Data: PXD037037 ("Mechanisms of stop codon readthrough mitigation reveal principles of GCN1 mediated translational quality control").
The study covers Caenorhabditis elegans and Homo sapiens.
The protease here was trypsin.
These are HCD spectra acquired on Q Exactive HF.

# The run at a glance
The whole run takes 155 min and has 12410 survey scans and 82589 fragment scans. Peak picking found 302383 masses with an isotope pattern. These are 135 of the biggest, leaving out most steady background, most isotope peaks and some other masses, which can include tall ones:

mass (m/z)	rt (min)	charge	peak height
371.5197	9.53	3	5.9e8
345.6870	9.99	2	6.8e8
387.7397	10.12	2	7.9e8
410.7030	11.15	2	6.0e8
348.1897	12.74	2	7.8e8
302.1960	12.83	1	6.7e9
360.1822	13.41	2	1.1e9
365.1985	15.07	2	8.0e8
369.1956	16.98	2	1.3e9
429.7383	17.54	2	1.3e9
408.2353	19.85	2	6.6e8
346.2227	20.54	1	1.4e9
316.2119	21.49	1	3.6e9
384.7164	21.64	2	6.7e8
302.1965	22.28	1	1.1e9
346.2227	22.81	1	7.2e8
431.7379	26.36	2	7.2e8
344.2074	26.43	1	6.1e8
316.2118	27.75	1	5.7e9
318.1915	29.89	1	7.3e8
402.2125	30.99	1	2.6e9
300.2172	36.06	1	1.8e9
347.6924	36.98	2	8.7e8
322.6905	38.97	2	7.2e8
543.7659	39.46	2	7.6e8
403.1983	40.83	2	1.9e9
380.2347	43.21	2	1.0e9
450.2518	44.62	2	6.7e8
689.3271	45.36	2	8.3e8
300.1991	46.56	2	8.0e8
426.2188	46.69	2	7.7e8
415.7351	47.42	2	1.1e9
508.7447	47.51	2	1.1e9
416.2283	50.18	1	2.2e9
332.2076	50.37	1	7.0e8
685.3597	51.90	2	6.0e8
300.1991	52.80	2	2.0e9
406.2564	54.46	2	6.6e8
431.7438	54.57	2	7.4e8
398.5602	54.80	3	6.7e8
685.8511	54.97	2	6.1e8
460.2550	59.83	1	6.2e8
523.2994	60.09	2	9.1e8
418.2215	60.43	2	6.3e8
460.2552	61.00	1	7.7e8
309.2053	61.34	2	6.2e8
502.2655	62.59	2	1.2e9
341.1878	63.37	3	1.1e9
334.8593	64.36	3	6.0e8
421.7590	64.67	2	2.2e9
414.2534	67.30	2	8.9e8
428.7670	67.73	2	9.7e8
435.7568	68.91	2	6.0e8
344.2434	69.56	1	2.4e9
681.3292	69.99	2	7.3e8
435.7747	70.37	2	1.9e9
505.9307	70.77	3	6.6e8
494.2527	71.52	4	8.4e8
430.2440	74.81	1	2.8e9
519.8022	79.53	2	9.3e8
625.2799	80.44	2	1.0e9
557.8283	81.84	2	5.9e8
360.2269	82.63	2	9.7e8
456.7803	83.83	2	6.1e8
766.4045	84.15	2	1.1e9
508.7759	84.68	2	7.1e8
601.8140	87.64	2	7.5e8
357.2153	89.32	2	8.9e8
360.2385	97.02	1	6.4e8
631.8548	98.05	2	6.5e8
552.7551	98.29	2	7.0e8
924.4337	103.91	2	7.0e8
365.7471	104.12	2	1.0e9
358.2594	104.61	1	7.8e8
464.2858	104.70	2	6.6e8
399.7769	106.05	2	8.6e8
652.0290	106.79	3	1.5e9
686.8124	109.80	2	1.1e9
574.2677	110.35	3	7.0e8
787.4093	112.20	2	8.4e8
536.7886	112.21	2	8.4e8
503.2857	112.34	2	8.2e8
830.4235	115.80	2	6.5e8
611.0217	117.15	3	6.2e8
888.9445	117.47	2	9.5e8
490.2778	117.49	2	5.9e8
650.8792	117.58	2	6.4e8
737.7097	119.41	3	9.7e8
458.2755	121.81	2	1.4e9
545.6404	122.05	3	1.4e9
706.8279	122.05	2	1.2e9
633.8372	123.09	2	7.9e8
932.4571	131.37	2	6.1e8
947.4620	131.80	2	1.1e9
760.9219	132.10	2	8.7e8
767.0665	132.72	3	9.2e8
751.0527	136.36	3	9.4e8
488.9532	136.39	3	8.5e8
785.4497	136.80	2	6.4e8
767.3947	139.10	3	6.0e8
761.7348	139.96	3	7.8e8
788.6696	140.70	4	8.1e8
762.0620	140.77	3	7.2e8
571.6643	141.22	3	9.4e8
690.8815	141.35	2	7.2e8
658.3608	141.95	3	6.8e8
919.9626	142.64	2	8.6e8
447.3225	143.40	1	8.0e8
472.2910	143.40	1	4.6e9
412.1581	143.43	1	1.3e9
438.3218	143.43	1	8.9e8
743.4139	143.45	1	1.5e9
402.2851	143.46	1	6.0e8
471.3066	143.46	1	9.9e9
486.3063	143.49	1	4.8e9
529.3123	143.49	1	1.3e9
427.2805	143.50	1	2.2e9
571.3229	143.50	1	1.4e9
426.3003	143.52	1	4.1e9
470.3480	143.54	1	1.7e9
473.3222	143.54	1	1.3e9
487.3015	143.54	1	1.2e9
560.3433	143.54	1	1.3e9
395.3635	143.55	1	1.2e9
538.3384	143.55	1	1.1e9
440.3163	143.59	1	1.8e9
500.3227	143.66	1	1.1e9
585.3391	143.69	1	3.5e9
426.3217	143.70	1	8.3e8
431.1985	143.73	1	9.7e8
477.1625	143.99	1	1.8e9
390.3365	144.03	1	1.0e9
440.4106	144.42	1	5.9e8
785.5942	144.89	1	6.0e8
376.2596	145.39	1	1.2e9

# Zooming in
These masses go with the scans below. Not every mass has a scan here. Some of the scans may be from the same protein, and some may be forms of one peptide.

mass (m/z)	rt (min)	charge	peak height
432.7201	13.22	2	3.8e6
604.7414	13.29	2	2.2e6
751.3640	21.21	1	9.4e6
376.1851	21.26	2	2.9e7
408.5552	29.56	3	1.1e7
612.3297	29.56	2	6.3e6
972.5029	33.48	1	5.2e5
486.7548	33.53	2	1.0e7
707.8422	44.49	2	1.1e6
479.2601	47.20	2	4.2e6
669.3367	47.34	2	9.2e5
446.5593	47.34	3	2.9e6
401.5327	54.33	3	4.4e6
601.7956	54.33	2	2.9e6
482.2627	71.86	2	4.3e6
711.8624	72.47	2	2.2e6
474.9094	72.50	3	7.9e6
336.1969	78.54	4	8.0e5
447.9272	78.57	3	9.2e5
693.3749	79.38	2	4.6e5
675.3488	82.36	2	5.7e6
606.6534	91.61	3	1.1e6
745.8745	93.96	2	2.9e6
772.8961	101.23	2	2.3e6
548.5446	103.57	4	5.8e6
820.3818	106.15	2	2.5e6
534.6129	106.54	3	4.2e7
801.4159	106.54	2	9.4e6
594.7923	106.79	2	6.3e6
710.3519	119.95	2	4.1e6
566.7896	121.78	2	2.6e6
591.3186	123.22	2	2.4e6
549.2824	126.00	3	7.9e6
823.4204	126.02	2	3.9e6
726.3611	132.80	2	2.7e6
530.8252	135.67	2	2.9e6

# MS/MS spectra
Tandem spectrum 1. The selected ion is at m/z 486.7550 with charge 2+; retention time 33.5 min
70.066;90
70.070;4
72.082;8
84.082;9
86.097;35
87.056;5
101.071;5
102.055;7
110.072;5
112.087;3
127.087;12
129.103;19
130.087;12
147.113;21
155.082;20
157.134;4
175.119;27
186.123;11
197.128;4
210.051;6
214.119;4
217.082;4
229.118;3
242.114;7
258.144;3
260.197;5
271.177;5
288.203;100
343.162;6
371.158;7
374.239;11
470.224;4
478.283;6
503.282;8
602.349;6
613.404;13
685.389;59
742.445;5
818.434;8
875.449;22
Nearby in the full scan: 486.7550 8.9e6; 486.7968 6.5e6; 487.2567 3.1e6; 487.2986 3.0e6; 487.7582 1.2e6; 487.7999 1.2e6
Candidates: {"PGSEVENLK": 0.99}
From: protein-synthesizing GTPase (eif-2gamma, Q95XR0)
Interpreted peaks: 70.07 -> imm(P), 72.08 -> imm(V), 84.08 -> imm(K-NH3), 86.10 -> imm(L/I), 87.06 -> imm(N), 102.06 -> imm(E), 127.09 -> a(2), 129.10 -> y(1)-H2O, 130.09 -> y(1)-NH3, 147.11 -> y(1), 155.08 -> b(2), 214.12 -> a(3), 217.08 -> internal SE, 229.12 -> internal EV, 242.11 -> b(3), 260.20 -> y(2), 343.16 -> a(4), 371.16 -> b(4), 374.24 -> y(3), 470.22 -> b(5), 503.28 -> y(4), 602.35 -> y(5), 818.43 -> y(7), 875.45 -> y(8)

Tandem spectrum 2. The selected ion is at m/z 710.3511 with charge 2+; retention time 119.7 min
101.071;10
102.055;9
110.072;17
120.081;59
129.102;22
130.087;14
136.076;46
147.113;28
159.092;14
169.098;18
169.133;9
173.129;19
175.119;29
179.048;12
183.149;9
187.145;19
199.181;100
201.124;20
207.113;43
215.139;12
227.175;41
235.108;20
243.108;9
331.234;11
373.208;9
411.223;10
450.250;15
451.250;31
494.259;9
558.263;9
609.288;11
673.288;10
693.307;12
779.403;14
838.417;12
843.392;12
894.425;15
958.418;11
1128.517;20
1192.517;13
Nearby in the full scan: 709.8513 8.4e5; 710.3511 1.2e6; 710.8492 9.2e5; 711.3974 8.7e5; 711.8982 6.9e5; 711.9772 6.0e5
Candidates: {"ILSFDGIDM(+15.99)TYK as its M+1 isotope": 0.99}
From: Mitochondrial scaffolding protein 1 (mics-1, Q22638)
Interpreted peaks: 120.08 -> imm(F), 129.10 -> y(1)-H2O, 130.09 -> y(1)-NH3, 136.08 -> imm(Y), 147.11 -> y(1), 173.13 -> internal LS-CO, 199.18 -> a(2), 201.12 -> internal LS, 207.11 -> internal SF-CO, 227.18 -> b(2), 235.11 -> internal SF, 411.22 -> y(3), 494.26 -> y(4)-CH4SO, 558.26 -> y(4), 609.29 -> y(5)-CH4SO, 673.29 -> y(5), 843.39 -> y(7), 894.43 -> y(8)-CH4SO, 958.42 -> y(8), 1128.52 -> y(10)-CH4SO, 1192.52 -> y(10)

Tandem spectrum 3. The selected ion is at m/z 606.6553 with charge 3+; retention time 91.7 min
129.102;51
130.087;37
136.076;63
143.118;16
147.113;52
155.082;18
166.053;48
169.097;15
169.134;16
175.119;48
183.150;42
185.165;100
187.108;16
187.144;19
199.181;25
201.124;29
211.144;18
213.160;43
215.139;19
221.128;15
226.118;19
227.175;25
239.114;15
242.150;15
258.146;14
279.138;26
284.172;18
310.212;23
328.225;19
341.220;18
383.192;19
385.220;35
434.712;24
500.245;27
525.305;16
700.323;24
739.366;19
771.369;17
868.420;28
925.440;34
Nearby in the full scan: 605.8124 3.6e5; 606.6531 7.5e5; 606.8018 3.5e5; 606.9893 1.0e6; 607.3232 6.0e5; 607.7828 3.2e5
Candidates: {"VIQPLGDGLGPAAEN(+0.98)THK": 0.99}
From: Trifunctional enzyme subunit alpha, mitochondrial (ech-1.2, Q9GYT0)
Interpreted peaks: 129.10 -> y(1)-H2O, 130.09 -> y(1)-NH3, 147.11 -> y(1), 155.08 -> internal GP, 169.10 -> internal PA, 183.15 -> internal PL-CO, 185.17 -> a(2), 211.14 -> internal PL, 213.16 -> b(2), 226.12 -> internal QP, 239.11 -> internal TH, 242.15 -> internal IQ, 284.17 -> y(2), 341.22 -> b(3), 383.19 -> internal PLGD, 385.22 -> y(3), 434.71 -> y(8)^2, 500.25 -> y(4), 700.32 -> y(6), 739.37 -> y(15)^2, 771.37 -> y(7), 868.42 -> y(8), 925.44 -> y(9)

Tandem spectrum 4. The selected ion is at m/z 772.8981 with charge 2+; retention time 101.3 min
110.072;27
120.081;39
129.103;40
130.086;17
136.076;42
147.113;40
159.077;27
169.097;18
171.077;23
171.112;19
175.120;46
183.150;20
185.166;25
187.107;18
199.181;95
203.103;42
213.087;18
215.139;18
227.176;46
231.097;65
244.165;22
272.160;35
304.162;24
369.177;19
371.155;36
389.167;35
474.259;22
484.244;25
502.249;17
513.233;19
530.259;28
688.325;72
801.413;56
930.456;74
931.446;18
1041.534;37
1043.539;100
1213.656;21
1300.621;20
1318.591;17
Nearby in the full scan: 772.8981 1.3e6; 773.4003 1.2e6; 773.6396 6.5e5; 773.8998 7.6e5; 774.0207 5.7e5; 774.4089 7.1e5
Candidates: {"TETGIIELGTPEER": 0.99}
From: RRM domain-containing protein (hrpl-1, Q95QR5)
Interpreted peaks: 159.08 -> internal TG, 171.11 -> internal GI, 175.12 -> y(1), 199.18 -> internal II-CO, 203.10 -> a(2), 213.09 -> b(2)-H2O, 227.18 -> internal II, 231.10 -> b(2), 272.16 -> internal TGI, 304.16 -> y(2), 371.16 -> b(4)-H2O, 389.17 -> b(4), 474.26 -> a(5), 484.24 -> b(5)-H2O, 502.25 -> b(5), 513.23 -> y(4)-NH3, 530.26 -> y(4), 688.33 -> y(6), 801.41 -> y(7), 930.46 -> y(8), 1043.54 -> y(9), 1213.66 -> y(11)

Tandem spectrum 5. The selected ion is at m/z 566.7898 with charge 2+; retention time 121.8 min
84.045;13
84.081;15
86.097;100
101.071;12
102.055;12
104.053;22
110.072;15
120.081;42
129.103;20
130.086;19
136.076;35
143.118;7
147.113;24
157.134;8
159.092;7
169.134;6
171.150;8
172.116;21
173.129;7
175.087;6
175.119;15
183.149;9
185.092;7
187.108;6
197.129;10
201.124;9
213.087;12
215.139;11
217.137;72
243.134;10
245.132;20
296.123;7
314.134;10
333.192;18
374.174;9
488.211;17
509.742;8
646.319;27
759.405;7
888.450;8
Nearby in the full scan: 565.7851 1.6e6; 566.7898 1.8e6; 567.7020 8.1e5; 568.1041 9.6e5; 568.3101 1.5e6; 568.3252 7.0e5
Candidates: {"MLELPSEWK": 0.99}
From: Patatin-like phospholipase domain-containing protein ZK370.4 (ZK370.4, Q02331)
Interpreted peaks: 84.05 -> imm(E-H2O), 84.08 -> imm(K-NH3), 86.10 -> imm(L/I), 102.06 -> imm(E), 104.05 -> imm(M), 129.10 -> y(1)-H2O, 130.09 -> y(1)-NH3, 147.11 -> y(1), 159.09 -> imm(W), 185.09 -> internal PS, 215.14 -> internal LE-CO, 217.14 -> a(2), 243.13 -> internal LE, 245.13 -> b(2), 296.12 -> internal PSE-H2O, 314.13 -> internal PSE, 333.19 -> y(2), 374.17 -> b(3), 646.32 -> y(5), 759.41 -> y(6), 888.45 -> y(7)

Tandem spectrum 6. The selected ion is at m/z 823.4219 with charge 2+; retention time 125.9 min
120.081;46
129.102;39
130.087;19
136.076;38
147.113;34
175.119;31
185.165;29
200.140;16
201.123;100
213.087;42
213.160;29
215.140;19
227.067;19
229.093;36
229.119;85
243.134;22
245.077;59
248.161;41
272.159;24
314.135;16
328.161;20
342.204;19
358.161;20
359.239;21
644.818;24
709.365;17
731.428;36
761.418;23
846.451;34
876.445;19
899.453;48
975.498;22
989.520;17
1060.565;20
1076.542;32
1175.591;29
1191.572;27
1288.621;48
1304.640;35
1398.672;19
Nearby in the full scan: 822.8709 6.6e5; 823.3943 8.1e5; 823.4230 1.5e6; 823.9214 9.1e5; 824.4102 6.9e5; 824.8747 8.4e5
Candidates: {"DIIEDAIDERLDTK": 0.99}
From: Acetylcholine regulator unc-18 (unc-18, P34815)
Interpreted peaks: 129.10 -> y(1)-H2O, 130.09 -> y(1)-NH3, 147.11 -> y(1), 201.12 -> a(2), 229.12 -> b(2), 248.16 -> y(2), 342.20 -> b(3), 709.37 -> y(12)^2, 761.42 -> y(6), 876.45 -> y(7), 989.52 -> y(8), 1060.57 -> y(9), 1175.59 -> y(10), 1304.64 -> y(11), 1398.67 -> b(12)
Looks chimeric with: EDLPDTEDGMAILAR [z=2] - 175.12 -> y(1), 245.08 -> b(2), 358.16 -> b(3), 359.24 -> y(3), 731.43 -> y(7), 846.45 -> y(8), 975.50 -> y(9), 1076.54 -> y(10), 1191.57 -> y(11), 1288.62 -> y(12)

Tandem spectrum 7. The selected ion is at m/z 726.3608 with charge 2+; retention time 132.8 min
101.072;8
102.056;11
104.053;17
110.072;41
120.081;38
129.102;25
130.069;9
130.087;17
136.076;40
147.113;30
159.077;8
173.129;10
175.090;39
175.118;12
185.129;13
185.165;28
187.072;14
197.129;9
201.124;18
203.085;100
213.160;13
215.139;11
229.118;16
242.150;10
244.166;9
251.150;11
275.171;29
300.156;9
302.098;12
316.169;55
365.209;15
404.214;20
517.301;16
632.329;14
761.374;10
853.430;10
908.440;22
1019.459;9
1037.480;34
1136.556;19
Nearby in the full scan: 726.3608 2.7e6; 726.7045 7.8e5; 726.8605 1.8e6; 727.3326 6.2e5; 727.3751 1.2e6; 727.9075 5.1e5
Candidates: {"MALVEFEDIEGAK": 0.99}
From: RRM domain-containing protein (hrpl-1, Q95QR5)
Interpreted peaks: 102.06 -> imm(E), 104.05 -> imm(M), 120.08 -> imm(F), 129.10 -> y(1)-H2O, 130.09 -> y(1)-NH3, 147.11 -> y(1), 159.08 -> internal EG-CO, 175.09 -> a(2), 185.13 -> internal AL, 185.17 -> internal LV-CO, 187.07 -> internal EG, 201.12 -> y(2)-NH3, 203.09 -> b(2), 213.16 -> internal LV, 229.12 -> internal VE, 275.17 -> y(3), 300.16 -> internal IEG, 316.17 -> b(3), 404.21 -> y(4), 517.30 -> y(5), 632.33 -> y(6), 761.37 -> y(7), 908.44 -> y(8), 1019.46 -> y(9)-H2O, 1037.48 -> y(9), 1136.56 -> y(10)

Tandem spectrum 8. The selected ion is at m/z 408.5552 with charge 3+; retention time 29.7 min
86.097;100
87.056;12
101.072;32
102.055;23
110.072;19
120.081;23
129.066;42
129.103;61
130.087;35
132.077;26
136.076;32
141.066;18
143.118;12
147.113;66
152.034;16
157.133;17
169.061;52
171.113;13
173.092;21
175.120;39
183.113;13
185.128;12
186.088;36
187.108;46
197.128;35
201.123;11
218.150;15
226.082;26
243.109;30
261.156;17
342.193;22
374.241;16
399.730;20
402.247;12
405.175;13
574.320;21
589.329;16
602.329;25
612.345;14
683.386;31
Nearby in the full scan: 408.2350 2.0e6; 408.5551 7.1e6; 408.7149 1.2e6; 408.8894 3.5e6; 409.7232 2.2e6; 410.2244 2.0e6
Candidates: {"GQNQIATHLNK": 0.99}
From: Trifunctional enzyme subunit alpha, mitochondrial (ech-1.2, Q9GYT0)
Interpreted peaks: 86.10 -> imm(L/I), 87.06 -> imm(N), 101.07 -> imm(Q), 110.07 -> imm(H), 129.10 -> y(1)-H2O, 130.09 -> y(1)-NH3, 147.11 -> y(1), 169.06 -> b(2)-NH3, 186.09 -> b(2), 261.16 -> y(2), 342.19 -> y(6)^2, 374.24 -> y(3), 612.35 -> y(5), 683.39 -> y(6)

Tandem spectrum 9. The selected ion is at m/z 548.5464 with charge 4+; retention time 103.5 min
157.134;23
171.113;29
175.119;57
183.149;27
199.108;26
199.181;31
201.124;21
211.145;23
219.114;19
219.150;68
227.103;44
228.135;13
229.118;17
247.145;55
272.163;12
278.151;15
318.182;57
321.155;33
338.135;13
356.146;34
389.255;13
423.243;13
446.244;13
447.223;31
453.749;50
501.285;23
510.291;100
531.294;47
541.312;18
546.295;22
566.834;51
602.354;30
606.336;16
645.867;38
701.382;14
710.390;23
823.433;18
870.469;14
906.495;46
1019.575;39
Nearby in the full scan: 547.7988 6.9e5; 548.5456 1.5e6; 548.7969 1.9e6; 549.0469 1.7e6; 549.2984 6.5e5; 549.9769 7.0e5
Candidates: {"VFAVEPEESAILSGRPAGPHK": 0.99}
From: Cysteine synthase 1 (cysl-1, Q93244)
Interpreted peaks: 171.11 -> internal AV, 199.11 -> internal EP-CO, 201.12 -> internal LS, 219.11 -> internal FA, 219.15 -> a(2), 227.10 -> internal EP, 229.12 -> internal VE, 247.15 -> b(2), 272.16 -> internal SAI, 318.18 -> b(3), 338.14 -> internal EPE-H2O, 356.15 -> internal EPE, 447.22 -> internal FAVE, 453.75 -> y(9)^2, 501.29 -> y(10)-H2O^2, 510.29 -> y(10)^2, 546.30 -> b(5), 566.83 -> y(11)^2, 602.35 -> y(12)^2, 606.34 -> y(6), 645.87 -> y(13)^2, 701.38 -> y(14)-H2O^2, 710.39 -> y(14)^2, 823.43 -> y(16)^2, 906.50 -> y(9), 1019.58 -> y(10)

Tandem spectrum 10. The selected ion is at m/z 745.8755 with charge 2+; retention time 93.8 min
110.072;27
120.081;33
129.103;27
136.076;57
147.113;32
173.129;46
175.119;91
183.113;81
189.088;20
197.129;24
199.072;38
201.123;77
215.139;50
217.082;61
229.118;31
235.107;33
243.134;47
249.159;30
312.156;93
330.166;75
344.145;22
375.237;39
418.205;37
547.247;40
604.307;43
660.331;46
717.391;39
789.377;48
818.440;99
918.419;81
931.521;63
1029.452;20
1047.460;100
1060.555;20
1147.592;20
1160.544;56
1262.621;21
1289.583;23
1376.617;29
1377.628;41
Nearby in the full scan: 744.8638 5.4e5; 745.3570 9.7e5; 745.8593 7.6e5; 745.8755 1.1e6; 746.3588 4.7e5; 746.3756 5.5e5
Candidates: {"LDDSELTINDTVR": 0.99}
From: Chromosomal passenger complex protein bir-1 (bir-1, G5EFA2)
Interpreted peaks: 175.12 -> y(1), 201.12 -> a(2), 229.12 -> b(2), 344.15 -> b(3), 375.24 -> y(3), 604.31 -> y(5), 717.39 -> y(6), 818.44 -> y(7), 931.52 -> y(8), 1060.56 -> y(9), 1147.59 -> y(10), 1262.62 -> y(11), 1377.63 -> y(12)
Looks chimeric with: ISELEEELENER [z=2] - 330.17 -> b(3), 418.21 -> y(3), 547.25 -> y(4), 660.33 -> y(5), 789.38 -> y(6), 918.42 -> y(7), 1047.46 -> y(8), 1160.54 -> y(9), 1289.58 -> y(10), 1376.62 -> y(11)

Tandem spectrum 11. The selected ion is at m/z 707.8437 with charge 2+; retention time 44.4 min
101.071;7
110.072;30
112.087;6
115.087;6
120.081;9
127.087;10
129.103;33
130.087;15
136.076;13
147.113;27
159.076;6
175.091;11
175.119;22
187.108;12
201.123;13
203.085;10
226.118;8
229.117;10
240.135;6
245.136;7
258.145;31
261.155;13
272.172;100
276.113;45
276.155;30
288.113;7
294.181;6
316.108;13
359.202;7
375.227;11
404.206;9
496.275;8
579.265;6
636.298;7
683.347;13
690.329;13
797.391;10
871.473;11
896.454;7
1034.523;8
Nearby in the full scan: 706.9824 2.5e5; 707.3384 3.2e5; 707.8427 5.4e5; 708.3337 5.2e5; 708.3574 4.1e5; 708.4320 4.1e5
Candidates: {"AMTGSAVNPQADPR": 0.90}
From: ER membrane protein complex subunit 3 (emc-3, Q9U1X6)
Interpreted peaks: 101.07 -> imm(Q), 112.09 -> imm(R-NH3), 175.09 -> a(2), 175.12 -> y(1), 203.09 -> b(2), 240.14 -> internal SAV-H2O, 258.15 -> internal SAV, 272.17 -> y(2), 683.35 -> y(6), 797.39 -> y(7), 896.45 -> y(8)

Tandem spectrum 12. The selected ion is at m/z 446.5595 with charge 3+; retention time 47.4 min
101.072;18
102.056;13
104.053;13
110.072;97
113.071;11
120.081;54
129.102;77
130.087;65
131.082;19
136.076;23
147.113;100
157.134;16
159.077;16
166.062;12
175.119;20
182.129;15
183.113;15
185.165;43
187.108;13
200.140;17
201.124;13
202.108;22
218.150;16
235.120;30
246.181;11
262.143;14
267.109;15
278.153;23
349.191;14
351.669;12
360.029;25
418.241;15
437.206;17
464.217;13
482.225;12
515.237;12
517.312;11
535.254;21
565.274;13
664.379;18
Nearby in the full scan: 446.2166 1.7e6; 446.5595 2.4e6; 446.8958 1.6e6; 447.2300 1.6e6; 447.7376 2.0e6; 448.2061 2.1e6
Candidates: {"HEGLQHFNIDK": 0.99}
From: AB hydrolase-1 domain-containing protein (CELE_Y73C8B.3, Q9N4E2)
Interpreted peaks: 101.07 -> imm(Q), 102.06 -> imm(E), 110.07 -> imm(H), 120.08 -> imm(F), 129.10 -> y(1)-H2O, 130.09 -> y(1)-NH3, 147.11 -> y(1), 262.14 -> y(2), 267.11 -> b(2), 351.67 -> b(6)^2, 482.23 -> b(8)^2, 565.27 -> b(5)

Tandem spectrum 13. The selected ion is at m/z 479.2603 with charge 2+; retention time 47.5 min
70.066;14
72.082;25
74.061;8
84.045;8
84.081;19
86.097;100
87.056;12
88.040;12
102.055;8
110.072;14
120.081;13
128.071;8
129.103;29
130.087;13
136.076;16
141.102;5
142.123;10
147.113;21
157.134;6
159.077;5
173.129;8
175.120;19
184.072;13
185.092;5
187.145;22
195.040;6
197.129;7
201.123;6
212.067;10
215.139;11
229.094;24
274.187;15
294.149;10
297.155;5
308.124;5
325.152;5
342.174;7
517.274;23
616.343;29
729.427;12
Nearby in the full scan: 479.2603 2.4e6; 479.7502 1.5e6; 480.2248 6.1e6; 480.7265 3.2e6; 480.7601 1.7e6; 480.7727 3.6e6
Candidates: {"NNLVNEVR": 0.99}
From: Ribosome assembly factor mrt4 (CELE_F10E7.5, Q19302)
Interpreted peaks: 72.08 -> imm(V), 84.05 -> imm(E-H2O), 86.10 -> imm(L/I), 87.06 -> a(1), 102.06 -> imm(E), 175.12 -> y(1), 212.07 -> b(2)-NH3, 229.09 -> b(2), 274.19 -> y(2), 325.15 -> b(3)-NH3, 342.17 -> b(3), 517.27 -> y(4), 616.34 -> y(5), 729.43 -> y(6)

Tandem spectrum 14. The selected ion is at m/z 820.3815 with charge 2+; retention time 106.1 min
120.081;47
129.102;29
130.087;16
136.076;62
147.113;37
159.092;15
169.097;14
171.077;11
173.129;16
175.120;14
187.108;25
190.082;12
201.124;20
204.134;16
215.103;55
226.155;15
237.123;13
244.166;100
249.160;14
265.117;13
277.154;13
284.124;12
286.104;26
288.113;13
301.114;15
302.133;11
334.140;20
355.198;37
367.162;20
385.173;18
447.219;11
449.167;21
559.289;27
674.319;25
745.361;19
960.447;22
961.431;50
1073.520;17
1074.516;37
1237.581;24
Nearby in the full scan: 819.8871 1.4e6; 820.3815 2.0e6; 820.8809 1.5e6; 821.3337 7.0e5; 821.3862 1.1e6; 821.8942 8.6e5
Candidates: no confident match

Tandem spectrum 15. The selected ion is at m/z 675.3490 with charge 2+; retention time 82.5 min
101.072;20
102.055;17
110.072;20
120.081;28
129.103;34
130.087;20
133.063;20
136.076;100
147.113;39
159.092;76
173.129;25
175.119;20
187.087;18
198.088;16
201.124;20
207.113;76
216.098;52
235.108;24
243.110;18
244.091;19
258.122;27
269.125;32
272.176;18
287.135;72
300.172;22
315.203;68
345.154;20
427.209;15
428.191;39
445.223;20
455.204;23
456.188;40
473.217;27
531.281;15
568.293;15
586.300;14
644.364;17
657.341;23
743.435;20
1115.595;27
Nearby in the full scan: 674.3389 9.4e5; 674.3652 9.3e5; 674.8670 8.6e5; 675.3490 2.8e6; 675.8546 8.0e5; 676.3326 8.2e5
Candidates: {"AYGSEVVLTDPAK": 0.90}
From: Cysteine synthase 1 (cysl-1, Q93244)
Interpreted peaks: 102.06 -> imm(E), 129.10 -> y(1)-H2O, 130.09 -> y(1)-NH3, 136.08 -> imm(Y), 147.11 -> y(1), 201.12 -> y(2)-NH3, 207.11 -> a(2), 235.11 -> b(2), 315.20 -> y(3), 531.28 -> y(5), 644.36 -> y(6), 743.44 -> y(7), 1115.60 -> y(11)

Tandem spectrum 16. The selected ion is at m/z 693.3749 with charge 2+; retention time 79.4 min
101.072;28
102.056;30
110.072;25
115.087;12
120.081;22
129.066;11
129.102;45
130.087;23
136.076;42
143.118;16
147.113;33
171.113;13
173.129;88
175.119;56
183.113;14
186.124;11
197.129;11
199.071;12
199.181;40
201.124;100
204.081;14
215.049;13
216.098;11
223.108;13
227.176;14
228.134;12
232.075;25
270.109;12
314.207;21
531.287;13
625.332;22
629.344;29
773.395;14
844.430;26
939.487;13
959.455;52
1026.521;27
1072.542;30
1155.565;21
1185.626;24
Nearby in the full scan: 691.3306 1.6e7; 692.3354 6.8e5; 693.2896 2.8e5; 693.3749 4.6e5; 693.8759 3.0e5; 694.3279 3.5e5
Candidates: {"TVLLDANQAGVER": 0.99}
From: a variant or close relative of Trifunctional enzyme subunit alpha, mitochondrial (ech-1.2, Q9GYT0)
Interpreted peaks: 101.07 -> imm(Q), 102.06 -> imm(E), 129.07 -> internal AG, 173.13 -> a(2), 175.12 -> y(1), 183.11 -> b(2)-H2O, 199.18 -> internal LL-CO, 201.12 -> b(2), 227.18 -> internal LL, 228.13 -> internal AGV, 314.21 -> b(3), 531.29 -> y(5), 773.40 -> y(7), 844.43 -> y(8), 959.46 -> y(9), 1072.54 -> y(10), 1185.63 -> y(11)
Looks chimeric with: AC(+57.02)ESNSISSYIR [z=2] - 232.08 -> b(2), 625.33 -> y(5), 939.49 -> y(8), 1026.52 -> y(9), 1155.57 -> y(10)

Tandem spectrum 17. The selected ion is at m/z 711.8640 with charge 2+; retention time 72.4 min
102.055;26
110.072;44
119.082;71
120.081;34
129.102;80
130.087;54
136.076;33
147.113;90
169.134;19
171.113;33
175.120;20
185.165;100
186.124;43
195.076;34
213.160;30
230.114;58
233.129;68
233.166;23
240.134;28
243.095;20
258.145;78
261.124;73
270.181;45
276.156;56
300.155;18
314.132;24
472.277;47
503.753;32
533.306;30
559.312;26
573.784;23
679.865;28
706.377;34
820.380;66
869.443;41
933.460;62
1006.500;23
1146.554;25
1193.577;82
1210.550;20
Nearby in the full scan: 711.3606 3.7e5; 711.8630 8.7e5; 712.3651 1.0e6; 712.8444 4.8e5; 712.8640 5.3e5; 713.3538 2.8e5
Candidates: {"VIGM(+15.99)HYFSPVEK": 0.90}
From: Trifunctional enzyme subunit alpha, mitochondrial (ech-1.2, Q9GYT0)
Interpreted peaks: 102.06 -> imm(E), 110.07 -> imm(H), 120.08 -> imm(F), 129.10 -> y(1)-H2O, 130.09 -> y(1)-NH3, 136.08 -> imm(Y), 147.11 -> y(1), 171.11 -> internal IG, 185.17 -> a(2), 213.16 -> b(2), 258.15 -> y(2)-H2O, 270.18 -> b(3), 276.16 -> y(2), 472.28 -> y(4), 503.75 -> y(8)^2, 559.31 -> y(5), 706.38 -> y(6), 869.44 -> y(7), 1006.50 -> y(8), 1146.55 -> y(10)-CH4SO, 1210.55 -> y(10)

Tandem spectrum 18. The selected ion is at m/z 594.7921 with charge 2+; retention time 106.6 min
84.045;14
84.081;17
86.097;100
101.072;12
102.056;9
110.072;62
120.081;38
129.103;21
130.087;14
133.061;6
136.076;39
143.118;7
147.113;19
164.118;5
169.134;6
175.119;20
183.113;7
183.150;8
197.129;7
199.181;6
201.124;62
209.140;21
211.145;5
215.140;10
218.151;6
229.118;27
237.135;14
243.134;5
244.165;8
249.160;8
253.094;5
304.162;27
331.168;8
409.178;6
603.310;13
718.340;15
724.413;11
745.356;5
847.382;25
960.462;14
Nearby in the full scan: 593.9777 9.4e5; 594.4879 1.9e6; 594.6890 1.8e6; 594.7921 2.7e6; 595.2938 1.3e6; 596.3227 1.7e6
Relative to scan 6, this peptide measures about 457.26 Da lighter. Recurring here: scan 6's b(2). Moved by the same mass: scan 6's y(6) to 304.16 (y(2) here), y(9) to 603.31 (y(5) here), y(10) to 718.34 (y(6) here), y(11) to 847.38 (y(7) here).
Candidates: {"DIIEDAIDER": 0.99}
From: Acetylcholine regulator unc-18 (unc-18, P34815)
Interpreted peaks: 84.05 -> imm(E-H2O), 86.10 -> imm(L/I), 102.06 -> imm(E), 175.12 -> y(1), 201.12 -> a(2), 215.14 -> internal IE-CO, 229.12 -> b(2), 243.13 -> internal IE, 304.16 -> y(2), 603.31 -> y(5), 718.34 -> y(6), 847.38 -> y(7), 960.46 -> y(8)

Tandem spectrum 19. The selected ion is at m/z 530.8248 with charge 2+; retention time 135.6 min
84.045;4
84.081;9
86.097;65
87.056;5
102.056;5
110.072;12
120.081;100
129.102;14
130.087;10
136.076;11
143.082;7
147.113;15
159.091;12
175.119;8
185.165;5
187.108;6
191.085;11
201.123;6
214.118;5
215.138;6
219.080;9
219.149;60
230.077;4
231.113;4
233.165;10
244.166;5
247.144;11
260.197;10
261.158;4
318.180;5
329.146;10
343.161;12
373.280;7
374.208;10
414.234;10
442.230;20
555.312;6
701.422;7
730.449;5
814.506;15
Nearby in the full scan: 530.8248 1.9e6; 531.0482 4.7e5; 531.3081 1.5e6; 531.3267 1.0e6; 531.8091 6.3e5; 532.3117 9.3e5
Candidates: {"FVLDNVILK": 0.99}
From: a variant or close relative of Trifunctional enzyme subunit alpha, mitochondrial (ech-1.2, Q9GYT0)
Interpreted peaks: 84.08 -> imm(K-NH3), 86.10 -> imm(L/I), 87.06 -> imm(N), 120.08 -> imm(F), 129.10 -> y(1)-H2O, 130.09 -> y(1)-NH3, 147.11 -> y(1), 214.12 -> internal NV, 219.15 -> a(2), 230.08 -> internal DN, 247.14 -> b(2), 260.20 -> y(2), 329.15 -> internal DNV, 343.16 -> internal LDN, 373.28 -> y(3), 442.23 -> internal VLDN, 701.42 -> y(6), 814.51 -> y(7)

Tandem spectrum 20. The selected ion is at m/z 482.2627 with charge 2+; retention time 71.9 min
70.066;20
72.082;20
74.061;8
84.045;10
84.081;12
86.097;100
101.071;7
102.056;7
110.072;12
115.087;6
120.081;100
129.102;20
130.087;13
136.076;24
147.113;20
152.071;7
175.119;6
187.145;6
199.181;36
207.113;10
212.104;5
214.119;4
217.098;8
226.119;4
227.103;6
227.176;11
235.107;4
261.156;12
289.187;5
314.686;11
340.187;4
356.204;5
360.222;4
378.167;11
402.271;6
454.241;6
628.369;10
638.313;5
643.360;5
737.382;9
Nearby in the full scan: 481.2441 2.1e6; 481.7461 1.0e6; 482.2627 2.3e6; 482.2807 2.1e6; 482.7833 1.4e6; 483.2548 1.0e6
Candidates: {"FSTPELAAK": 0.99}
From: RRM domain-containing protein (hrpl-1, Q95QR5)
Interpreted peaks: 70.07 -> imm(P), 74.06 -> imm(T), 84.05 -> imm(E-H2O), 84.08 -> imm(K-NH3), 86.10 -> imm(L/I), 102.06 -> imm(E), 120.08 -> imm(F), 129.10 -> y(1)-H2O, 130.09 -> y(1)-NH3, 147.11 -> y(1), 207.11 -> a(2), 217.10 -> b(2)-H2O, 227.10 -> internal PE, 235.11 -> b(2), 289.19 -> y(3), 314.69 -> y(6)^2, 340.19 -> internal PEL, 356.20 -> y(7)-H2O^2, 402.27 -> y(4), 628.37 -> y(6)

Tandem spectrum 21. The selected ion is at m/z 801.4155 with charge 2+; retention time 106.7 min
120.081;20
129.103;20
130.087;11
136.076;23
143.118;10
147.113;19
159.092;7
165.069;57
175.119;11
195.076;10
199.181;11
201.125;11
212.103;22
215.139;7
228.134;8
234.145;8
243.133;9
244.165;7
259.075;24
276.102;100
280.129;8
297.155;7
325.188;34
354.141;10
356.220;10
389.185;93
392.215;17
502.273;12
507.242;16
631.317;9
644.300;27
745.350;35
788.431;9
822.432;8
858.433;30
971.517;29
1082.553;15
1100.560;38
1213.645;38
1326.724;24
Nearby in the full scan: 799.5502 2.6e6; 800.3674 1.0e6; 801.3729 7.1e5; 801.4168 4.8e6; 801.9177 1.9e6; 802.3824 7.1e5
Candidates: {"M(+15.99)QLLEIITHDGTSK": 0.99}
From: Trifunctional enzyme subunit alpha, mitochondrial (ech-1.2, Q9GYT0)
Interpreted peaks: 129.10 -> y(1)-H2O, 130.09 -> y(1)-NH3, 147.11 -> y(1), 212.10 -> b(2)-CH4SO, 215.14 -> internal IT, 234.15 -> y(2), 243.13 -> internal LE, 259.08 -> b(2)-NH3, 276.10 -> b(2), 325.19 -> b(3)-CH4SO, 354.14 -> internal THD, 356.22 -> internal LLE, 389.19 -> b(3), 392.22 -> y(4), 502.27 -> b(4), 507.24 -> y(5), 631.32 -> b(5), 644.30 -> y(6), 745.35 -> y(7), 858.43 -> y(8), 971.52 -> y(9), 1082.55 -> y(10)-H2O, 1100.56 -> y(10), 1213.65 -> y(11), 1326.72 -> y(12)

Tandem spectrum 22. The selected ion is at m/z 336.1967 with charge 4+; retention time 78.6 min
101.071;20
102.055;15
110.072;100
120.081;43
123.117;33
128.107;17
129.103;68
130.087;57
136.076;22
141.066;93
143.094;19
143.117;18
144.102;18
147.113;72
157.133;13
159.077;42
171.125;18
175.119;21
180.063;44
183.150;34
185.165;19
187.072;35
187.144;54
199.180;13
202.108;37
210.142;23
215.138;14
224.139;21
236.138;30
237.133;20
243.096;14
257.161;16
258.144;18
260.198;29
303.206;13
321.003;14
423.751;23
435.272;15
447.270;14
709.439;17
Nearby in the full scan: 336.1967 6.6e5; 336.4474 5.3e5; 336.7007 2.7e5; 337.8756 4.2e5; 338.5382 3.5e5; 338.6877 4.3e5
Candidates: {"ADPIVHALLHQK": 0.90}
From: Cullin-5 (cul-5, Q23639)
Interpreted peaks: 101.07 -> imm(Q), 110.07 -> imm(H), 129.10 -> y(1)-H2O, 130.09 -> y(1)-NH3, 147.11 -> y(1), 159.08 -> a(2), 187.07 -> b(2), 257.16 -> y(2)-H2O, 258.14 -> y(2)-NH3, 423.75 -> y(7)^2, 435.27 -> internal HALL, 447.27 -> internal PIVH, 709.44 -> y(6)

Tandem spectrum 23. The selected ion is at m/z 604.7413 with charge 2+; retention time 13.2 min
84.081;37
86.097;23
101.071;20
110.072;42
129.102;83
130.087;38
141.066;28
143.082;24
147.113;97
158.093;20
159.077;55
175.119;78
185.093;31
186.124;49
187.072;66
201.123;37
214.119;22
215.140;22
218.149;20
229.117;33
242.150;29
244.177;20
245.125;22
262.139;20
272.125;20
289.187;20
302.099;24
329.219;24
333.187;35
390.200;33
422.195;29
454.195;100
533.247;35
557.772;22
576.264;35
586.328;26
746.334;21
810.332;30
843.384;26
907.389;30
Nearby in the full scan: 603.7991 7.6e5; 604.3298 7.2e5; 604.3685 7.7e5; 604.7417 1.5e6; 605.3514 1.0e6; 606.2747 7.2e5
Candidates: {"ADDPSM(+15.99)GEGADK": 0.99}
From: Acetylcholine regulator unc-18 (unc-18, P34815)
Interpreted peaks: 84.08 -> imm(K-NH3), 129.10 -> y(1)-H2O, 130.09 -> y(1)-NH3, 147.11 -> y(1), 159.08 -> a(2), 187.07 -> b(2), 262.14 -> y(2), 302.10 -> b(3), 390.20 -> y(4), 422.20 -> y(9)-CH4SO^2, 454.20 -> y(9)^2, 576.26 -> y(6), 746.33 -> y(8)-CH4SO, 810.33 -> y(8), 843.38 -> y(9)-CH4SO, 907.39 -> y(9)

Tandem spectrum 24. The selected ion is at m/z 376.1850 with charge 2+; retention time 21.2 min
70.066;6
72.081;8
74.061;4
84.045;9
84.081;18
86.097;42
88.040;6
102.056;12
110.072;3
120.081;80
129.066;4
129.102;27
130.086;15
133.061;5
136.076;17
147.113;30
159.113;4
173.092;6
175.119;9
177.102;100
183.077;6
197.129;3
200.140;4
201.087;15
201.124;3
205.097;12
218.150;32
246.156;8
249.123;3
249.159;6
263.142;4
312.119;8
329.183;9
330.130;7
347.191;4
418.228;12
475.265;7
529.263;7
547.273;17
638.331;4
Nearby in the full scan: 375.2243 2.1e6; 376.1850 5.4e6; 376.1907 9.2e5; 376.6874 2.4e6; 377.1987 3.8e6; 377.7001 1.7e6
Candidates: {"GFEAEAK": 0.95}
From: Trifunctional enzyme subunit alpha, mitochondrial (ech-1.2, Q9GYT0)
Interpreted peaks: 84.05 -> imm(E-H2O), 84.08 -> imm(K-NH3), 102.06 -> imm(E), 120.08 -> imm(F), 129.10 -> y(1)-H2O, 130.09 -> y(1)-NH3, 147.11 -> y(1), 173.09 -> internal EA-CO, 177.10 -> a(2), 183.08 -> internal EA-H2O, 200.14 -> y(2)-H2O, 201.09 -> internal EA, 201.12 -> y(2)-NH3, 205.10 -> b(2), 218.15 -> y(2), 312.12 -> internal EAE-H2O, 329.18 -> y(3)-H2O, 330.13 -> internal EAE, 347.19 -> y(3), 418.23 -> y(4), 529.26 -> y(5)-H2O, 547.27 -> y(5)

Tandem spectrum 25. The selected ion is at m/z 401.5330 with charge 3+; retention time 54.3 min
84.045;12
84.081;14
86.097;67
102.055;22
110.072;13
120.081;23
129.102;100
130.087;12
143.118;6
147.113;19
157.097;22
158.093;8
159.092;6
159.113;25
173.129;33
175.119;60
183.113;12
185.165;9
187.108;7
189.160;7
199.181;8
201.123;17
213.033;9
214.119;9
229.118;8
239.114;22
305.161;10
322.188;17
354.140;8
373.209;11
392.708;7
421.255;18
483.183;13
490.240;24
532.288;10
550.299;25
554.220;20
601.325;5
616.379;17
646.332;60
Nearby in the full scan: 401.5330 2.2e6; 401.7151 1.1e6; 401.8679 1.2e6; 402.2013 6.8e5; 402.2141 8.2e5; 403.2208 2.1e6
Candidates: {"THDEAVEVFR": 0.99}
From: Mitochondrial scaffolding protein 1 (mics-1, Q22638)
Interpreted peaks: 84.05 -> imm(E-H2O), 102.06 -> imm(E), 110.07 -> imm(H), 120.08 -> imm(F), 158.09 -> y(1)-NH3, 175.12 -> y(1), 239.11 -> b(2), 305.16 -> y(2)-NH3, 322.19 -> y(2), 354.14 -> b(3), 421.26 -> y(3), 483.18 -> b(4), 532.29 -> y(4)-H2O, 550.30 -> y(4), 554.22 -> b(5)

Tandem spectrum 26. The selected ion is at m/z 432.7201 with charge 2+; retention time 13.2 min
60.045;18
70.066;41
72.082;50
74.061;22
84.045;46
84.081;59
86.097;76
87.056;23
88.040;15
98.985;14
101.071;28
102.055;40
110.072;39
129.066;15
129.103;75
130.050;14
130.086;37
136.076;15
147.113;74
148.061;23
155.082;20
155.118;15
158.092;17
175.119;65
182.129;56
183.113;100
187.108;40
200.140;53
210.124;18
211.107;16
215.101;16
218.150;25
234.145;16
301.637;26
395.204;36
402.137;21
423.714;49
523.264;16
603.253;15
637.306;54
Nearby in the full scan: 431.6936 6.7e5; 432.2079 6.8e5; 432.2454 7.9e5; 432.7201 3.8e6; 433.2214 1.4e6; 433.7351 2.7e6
Candidates: {"QVNQGYR": 0.99}
From: Acetylcholine regulator unc-18 (unc-18, P34815)
Interpreted peaks: 72.08 -> imm(V), 84.05 -> imm(Q-NH3), 87.06 -> imm(N), 101.07 -> a(1), 136.08 -> imm(Y), 158.09 -> y(1)-NH3, 175.12 -> y(1), 200.14 -> a(2), 210.12 -> b(2)-H2O, 211.11 -> b(2)-NH3, 395.20 -> y(3), 423.71 -> precursor-H2O^2, 523.26 -> y(4), 637.31 -> y(5)

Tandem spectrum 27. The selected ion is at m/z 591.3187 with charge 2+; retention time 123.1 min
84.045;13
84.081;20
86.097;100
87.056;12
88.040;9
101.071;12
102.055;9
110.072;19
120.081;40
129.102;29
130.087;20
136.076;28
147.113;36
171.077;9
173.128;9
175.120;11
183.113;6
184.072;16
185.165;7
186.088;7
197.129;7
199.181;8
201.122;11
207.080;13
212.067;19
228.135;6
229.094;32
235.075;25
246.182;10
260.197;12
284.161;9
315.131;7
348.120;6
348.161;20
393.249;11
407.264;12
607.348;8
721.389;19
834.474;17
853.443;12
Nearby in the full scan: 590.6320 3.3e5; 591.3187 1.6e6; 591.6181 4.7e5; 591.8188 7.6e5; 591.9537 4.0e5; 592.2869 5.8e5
Candidates: {"M(+15.99)SLLNAEFLK": 0.99}
From: Nuclear pore complex protein npp-16 (npp-16, Q7K6X4)
Interpreted peaks: 84.05 -> imm(E-H2O), 84.08 -> imm(K-NH3), 86.10 -> imm(L/I), 87.06 -> imm(N), 102.06 -> imm(E), 120.08 -> imm(F), 129.10 -> y(1)-H2O, 130.09 -> y(1)-NH3, 147.11 -> y(1), 171.08 -> b(2)-CH4SO, 173.13 -> internal SL-CO, 183.11 -> internal SL-H2O, 186.09 -> internal NA, 201.12 -> internal SL, 207.08 -> a(2), 228.14 -> internal LN, 235.08 -> b(2), 260.20 -> y(2), 284.16 -> b(3)-CH4SO, 315.13 -> internal NAE, 348.16 -> b(3), 407.26 -> y(3), 607.35 -> y(5), 721.39 -> y(6), 834.47 -> y(7)

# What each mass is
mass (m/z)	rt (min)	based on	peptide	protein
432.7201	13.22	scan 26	QVNQGYR	unc-18
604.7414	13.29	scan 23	ADDPSM(+15.99)GEGADK	unc-18
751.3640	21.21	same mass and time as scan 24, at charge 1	GFEAEAK	ech-1.2
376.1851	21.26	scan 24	GFEAEAK	ech-1.2
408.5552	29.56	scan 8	GQNQIATHLNK	ech-1.2
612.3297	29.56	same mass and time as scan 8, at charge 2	GQNQIATHLNK	ech-1.2
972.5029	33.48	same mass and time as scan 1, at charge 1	PGSEVENLK	eif-2gamma
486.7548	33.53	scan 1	PGSEVENLK	eif-2gamma
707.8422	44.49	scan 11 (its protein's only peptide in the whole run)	AMTGSAVNPQADPR	emc-3 (rests on one peptide)
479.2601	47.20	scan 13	NNLVNEVR	Ribosome assembly factor mrt4 (Q19302)
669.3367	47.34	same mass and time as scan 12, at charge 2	HEGLQHFNIDK	AB hydrolase-1 domain-containing protein (Q9N4E2)
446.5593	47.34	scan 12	HEGLQHFNIDK	AB hydrolase-1 domain-containing protein (Q9N4E2)
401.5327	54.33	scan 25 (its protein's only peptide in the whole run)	THDEAVEVFR	mics-1 (rests on one peptide)
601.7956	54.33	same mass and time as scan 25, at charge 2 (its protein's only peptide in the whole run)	THDEAVEVFR	mics-1 (rests on one peptide)
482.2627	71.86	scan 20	FSTPELAAK	hrpl-1
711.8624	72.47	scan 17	VIGM(+15.99)HYFSPVEK	ech-1.2
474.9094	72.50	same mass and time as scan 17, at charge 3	VIGM(+15.99)HYFSPVEK	ech-1.2
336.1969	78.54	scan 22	ADPIVHALLHQK	cul-5
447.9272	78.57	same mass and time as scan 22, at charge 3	ADPIVHALLHQK	cul-5
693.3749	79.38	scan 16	TVLLDANQAGVER	a variant or close relative of ech-1.2
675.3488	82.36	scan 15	AYGSEVVLTDPAK	cysl-1
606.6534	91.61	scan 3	VIQPLGDGLGPAAEN(+0.98)THK	ech-1.2
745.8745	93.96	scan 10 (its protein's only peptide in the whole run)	LDDSELTINDTVR	bir-1 (rests on one peptide)
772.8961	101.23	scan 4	TETGIIELGTPEER	hrpl-1
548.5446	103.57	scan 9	VFAVEPEESAILSGRPAGPHK	cysl-1
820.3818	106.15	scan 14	unknown	-
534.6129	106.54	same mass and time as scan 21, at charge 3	M(+15.99)QLLEIITHDGTSK	ech-1.2
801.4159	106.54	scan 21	M(+15.99)QLLEIITHDGTSK	ech-1.2
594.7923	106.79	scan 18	DIIEDAIDER	unc-18
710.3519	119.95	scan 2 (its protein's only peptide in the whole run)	ILSFDGIDM(+15.99)TYK as its M+1 isotope	mics-1 (rests on one peptide)
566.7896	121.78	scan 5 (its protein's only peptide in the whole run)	MLELPSEWK	ZK370.4 (rests on one peptide)
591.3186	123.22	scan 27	M(+15.99)SLLNAEFLK	npp-16
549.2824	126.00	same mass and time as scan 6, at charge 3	DIIEDAIDERLDTK	unc-18
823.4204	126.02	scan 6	DIIEDAIDERLDTK	unc-18
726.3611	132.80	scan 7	MALVEFEDIEGAK	hrpl-1
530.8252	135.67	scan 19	FVLDNVILK	a variant or close relative of ech-1.2

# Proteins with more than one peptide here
- Scans 2 and 25: 2 peptides of Mitochondrial scaffolding protein 1 (mics-1, Q22638). These scans cover residues 99-120 of its 269 residues.
- Scans 3, 8, 16, 17, 19, 21 and 24: 7 peptides of Trifunctional enzyme subunit alpha, mitochondrial (ech-1.2, Q9GYT0) or of its close relatives.
- Scans 4, 7 and 20: 3 peptides of RRM domain-containing protein (hrpl-1, Q95QR5). These scans cover residues 69-81, 345-358 and 412-420 of its 597 residues.
- Scans 6, 18, 23 and 26: 4 peptides of Acetylcholine regulator unc-18 (unc-18, P34815). These scans cover residues 212-223, 483-496 and 505-511 of its 591 residues.
- Scans 9 and 15: 2 peptides of Cysteine synthase 1 (cysl-1, Q93244). These scans cover residues 113-125 and 204-224 of its 341 residues.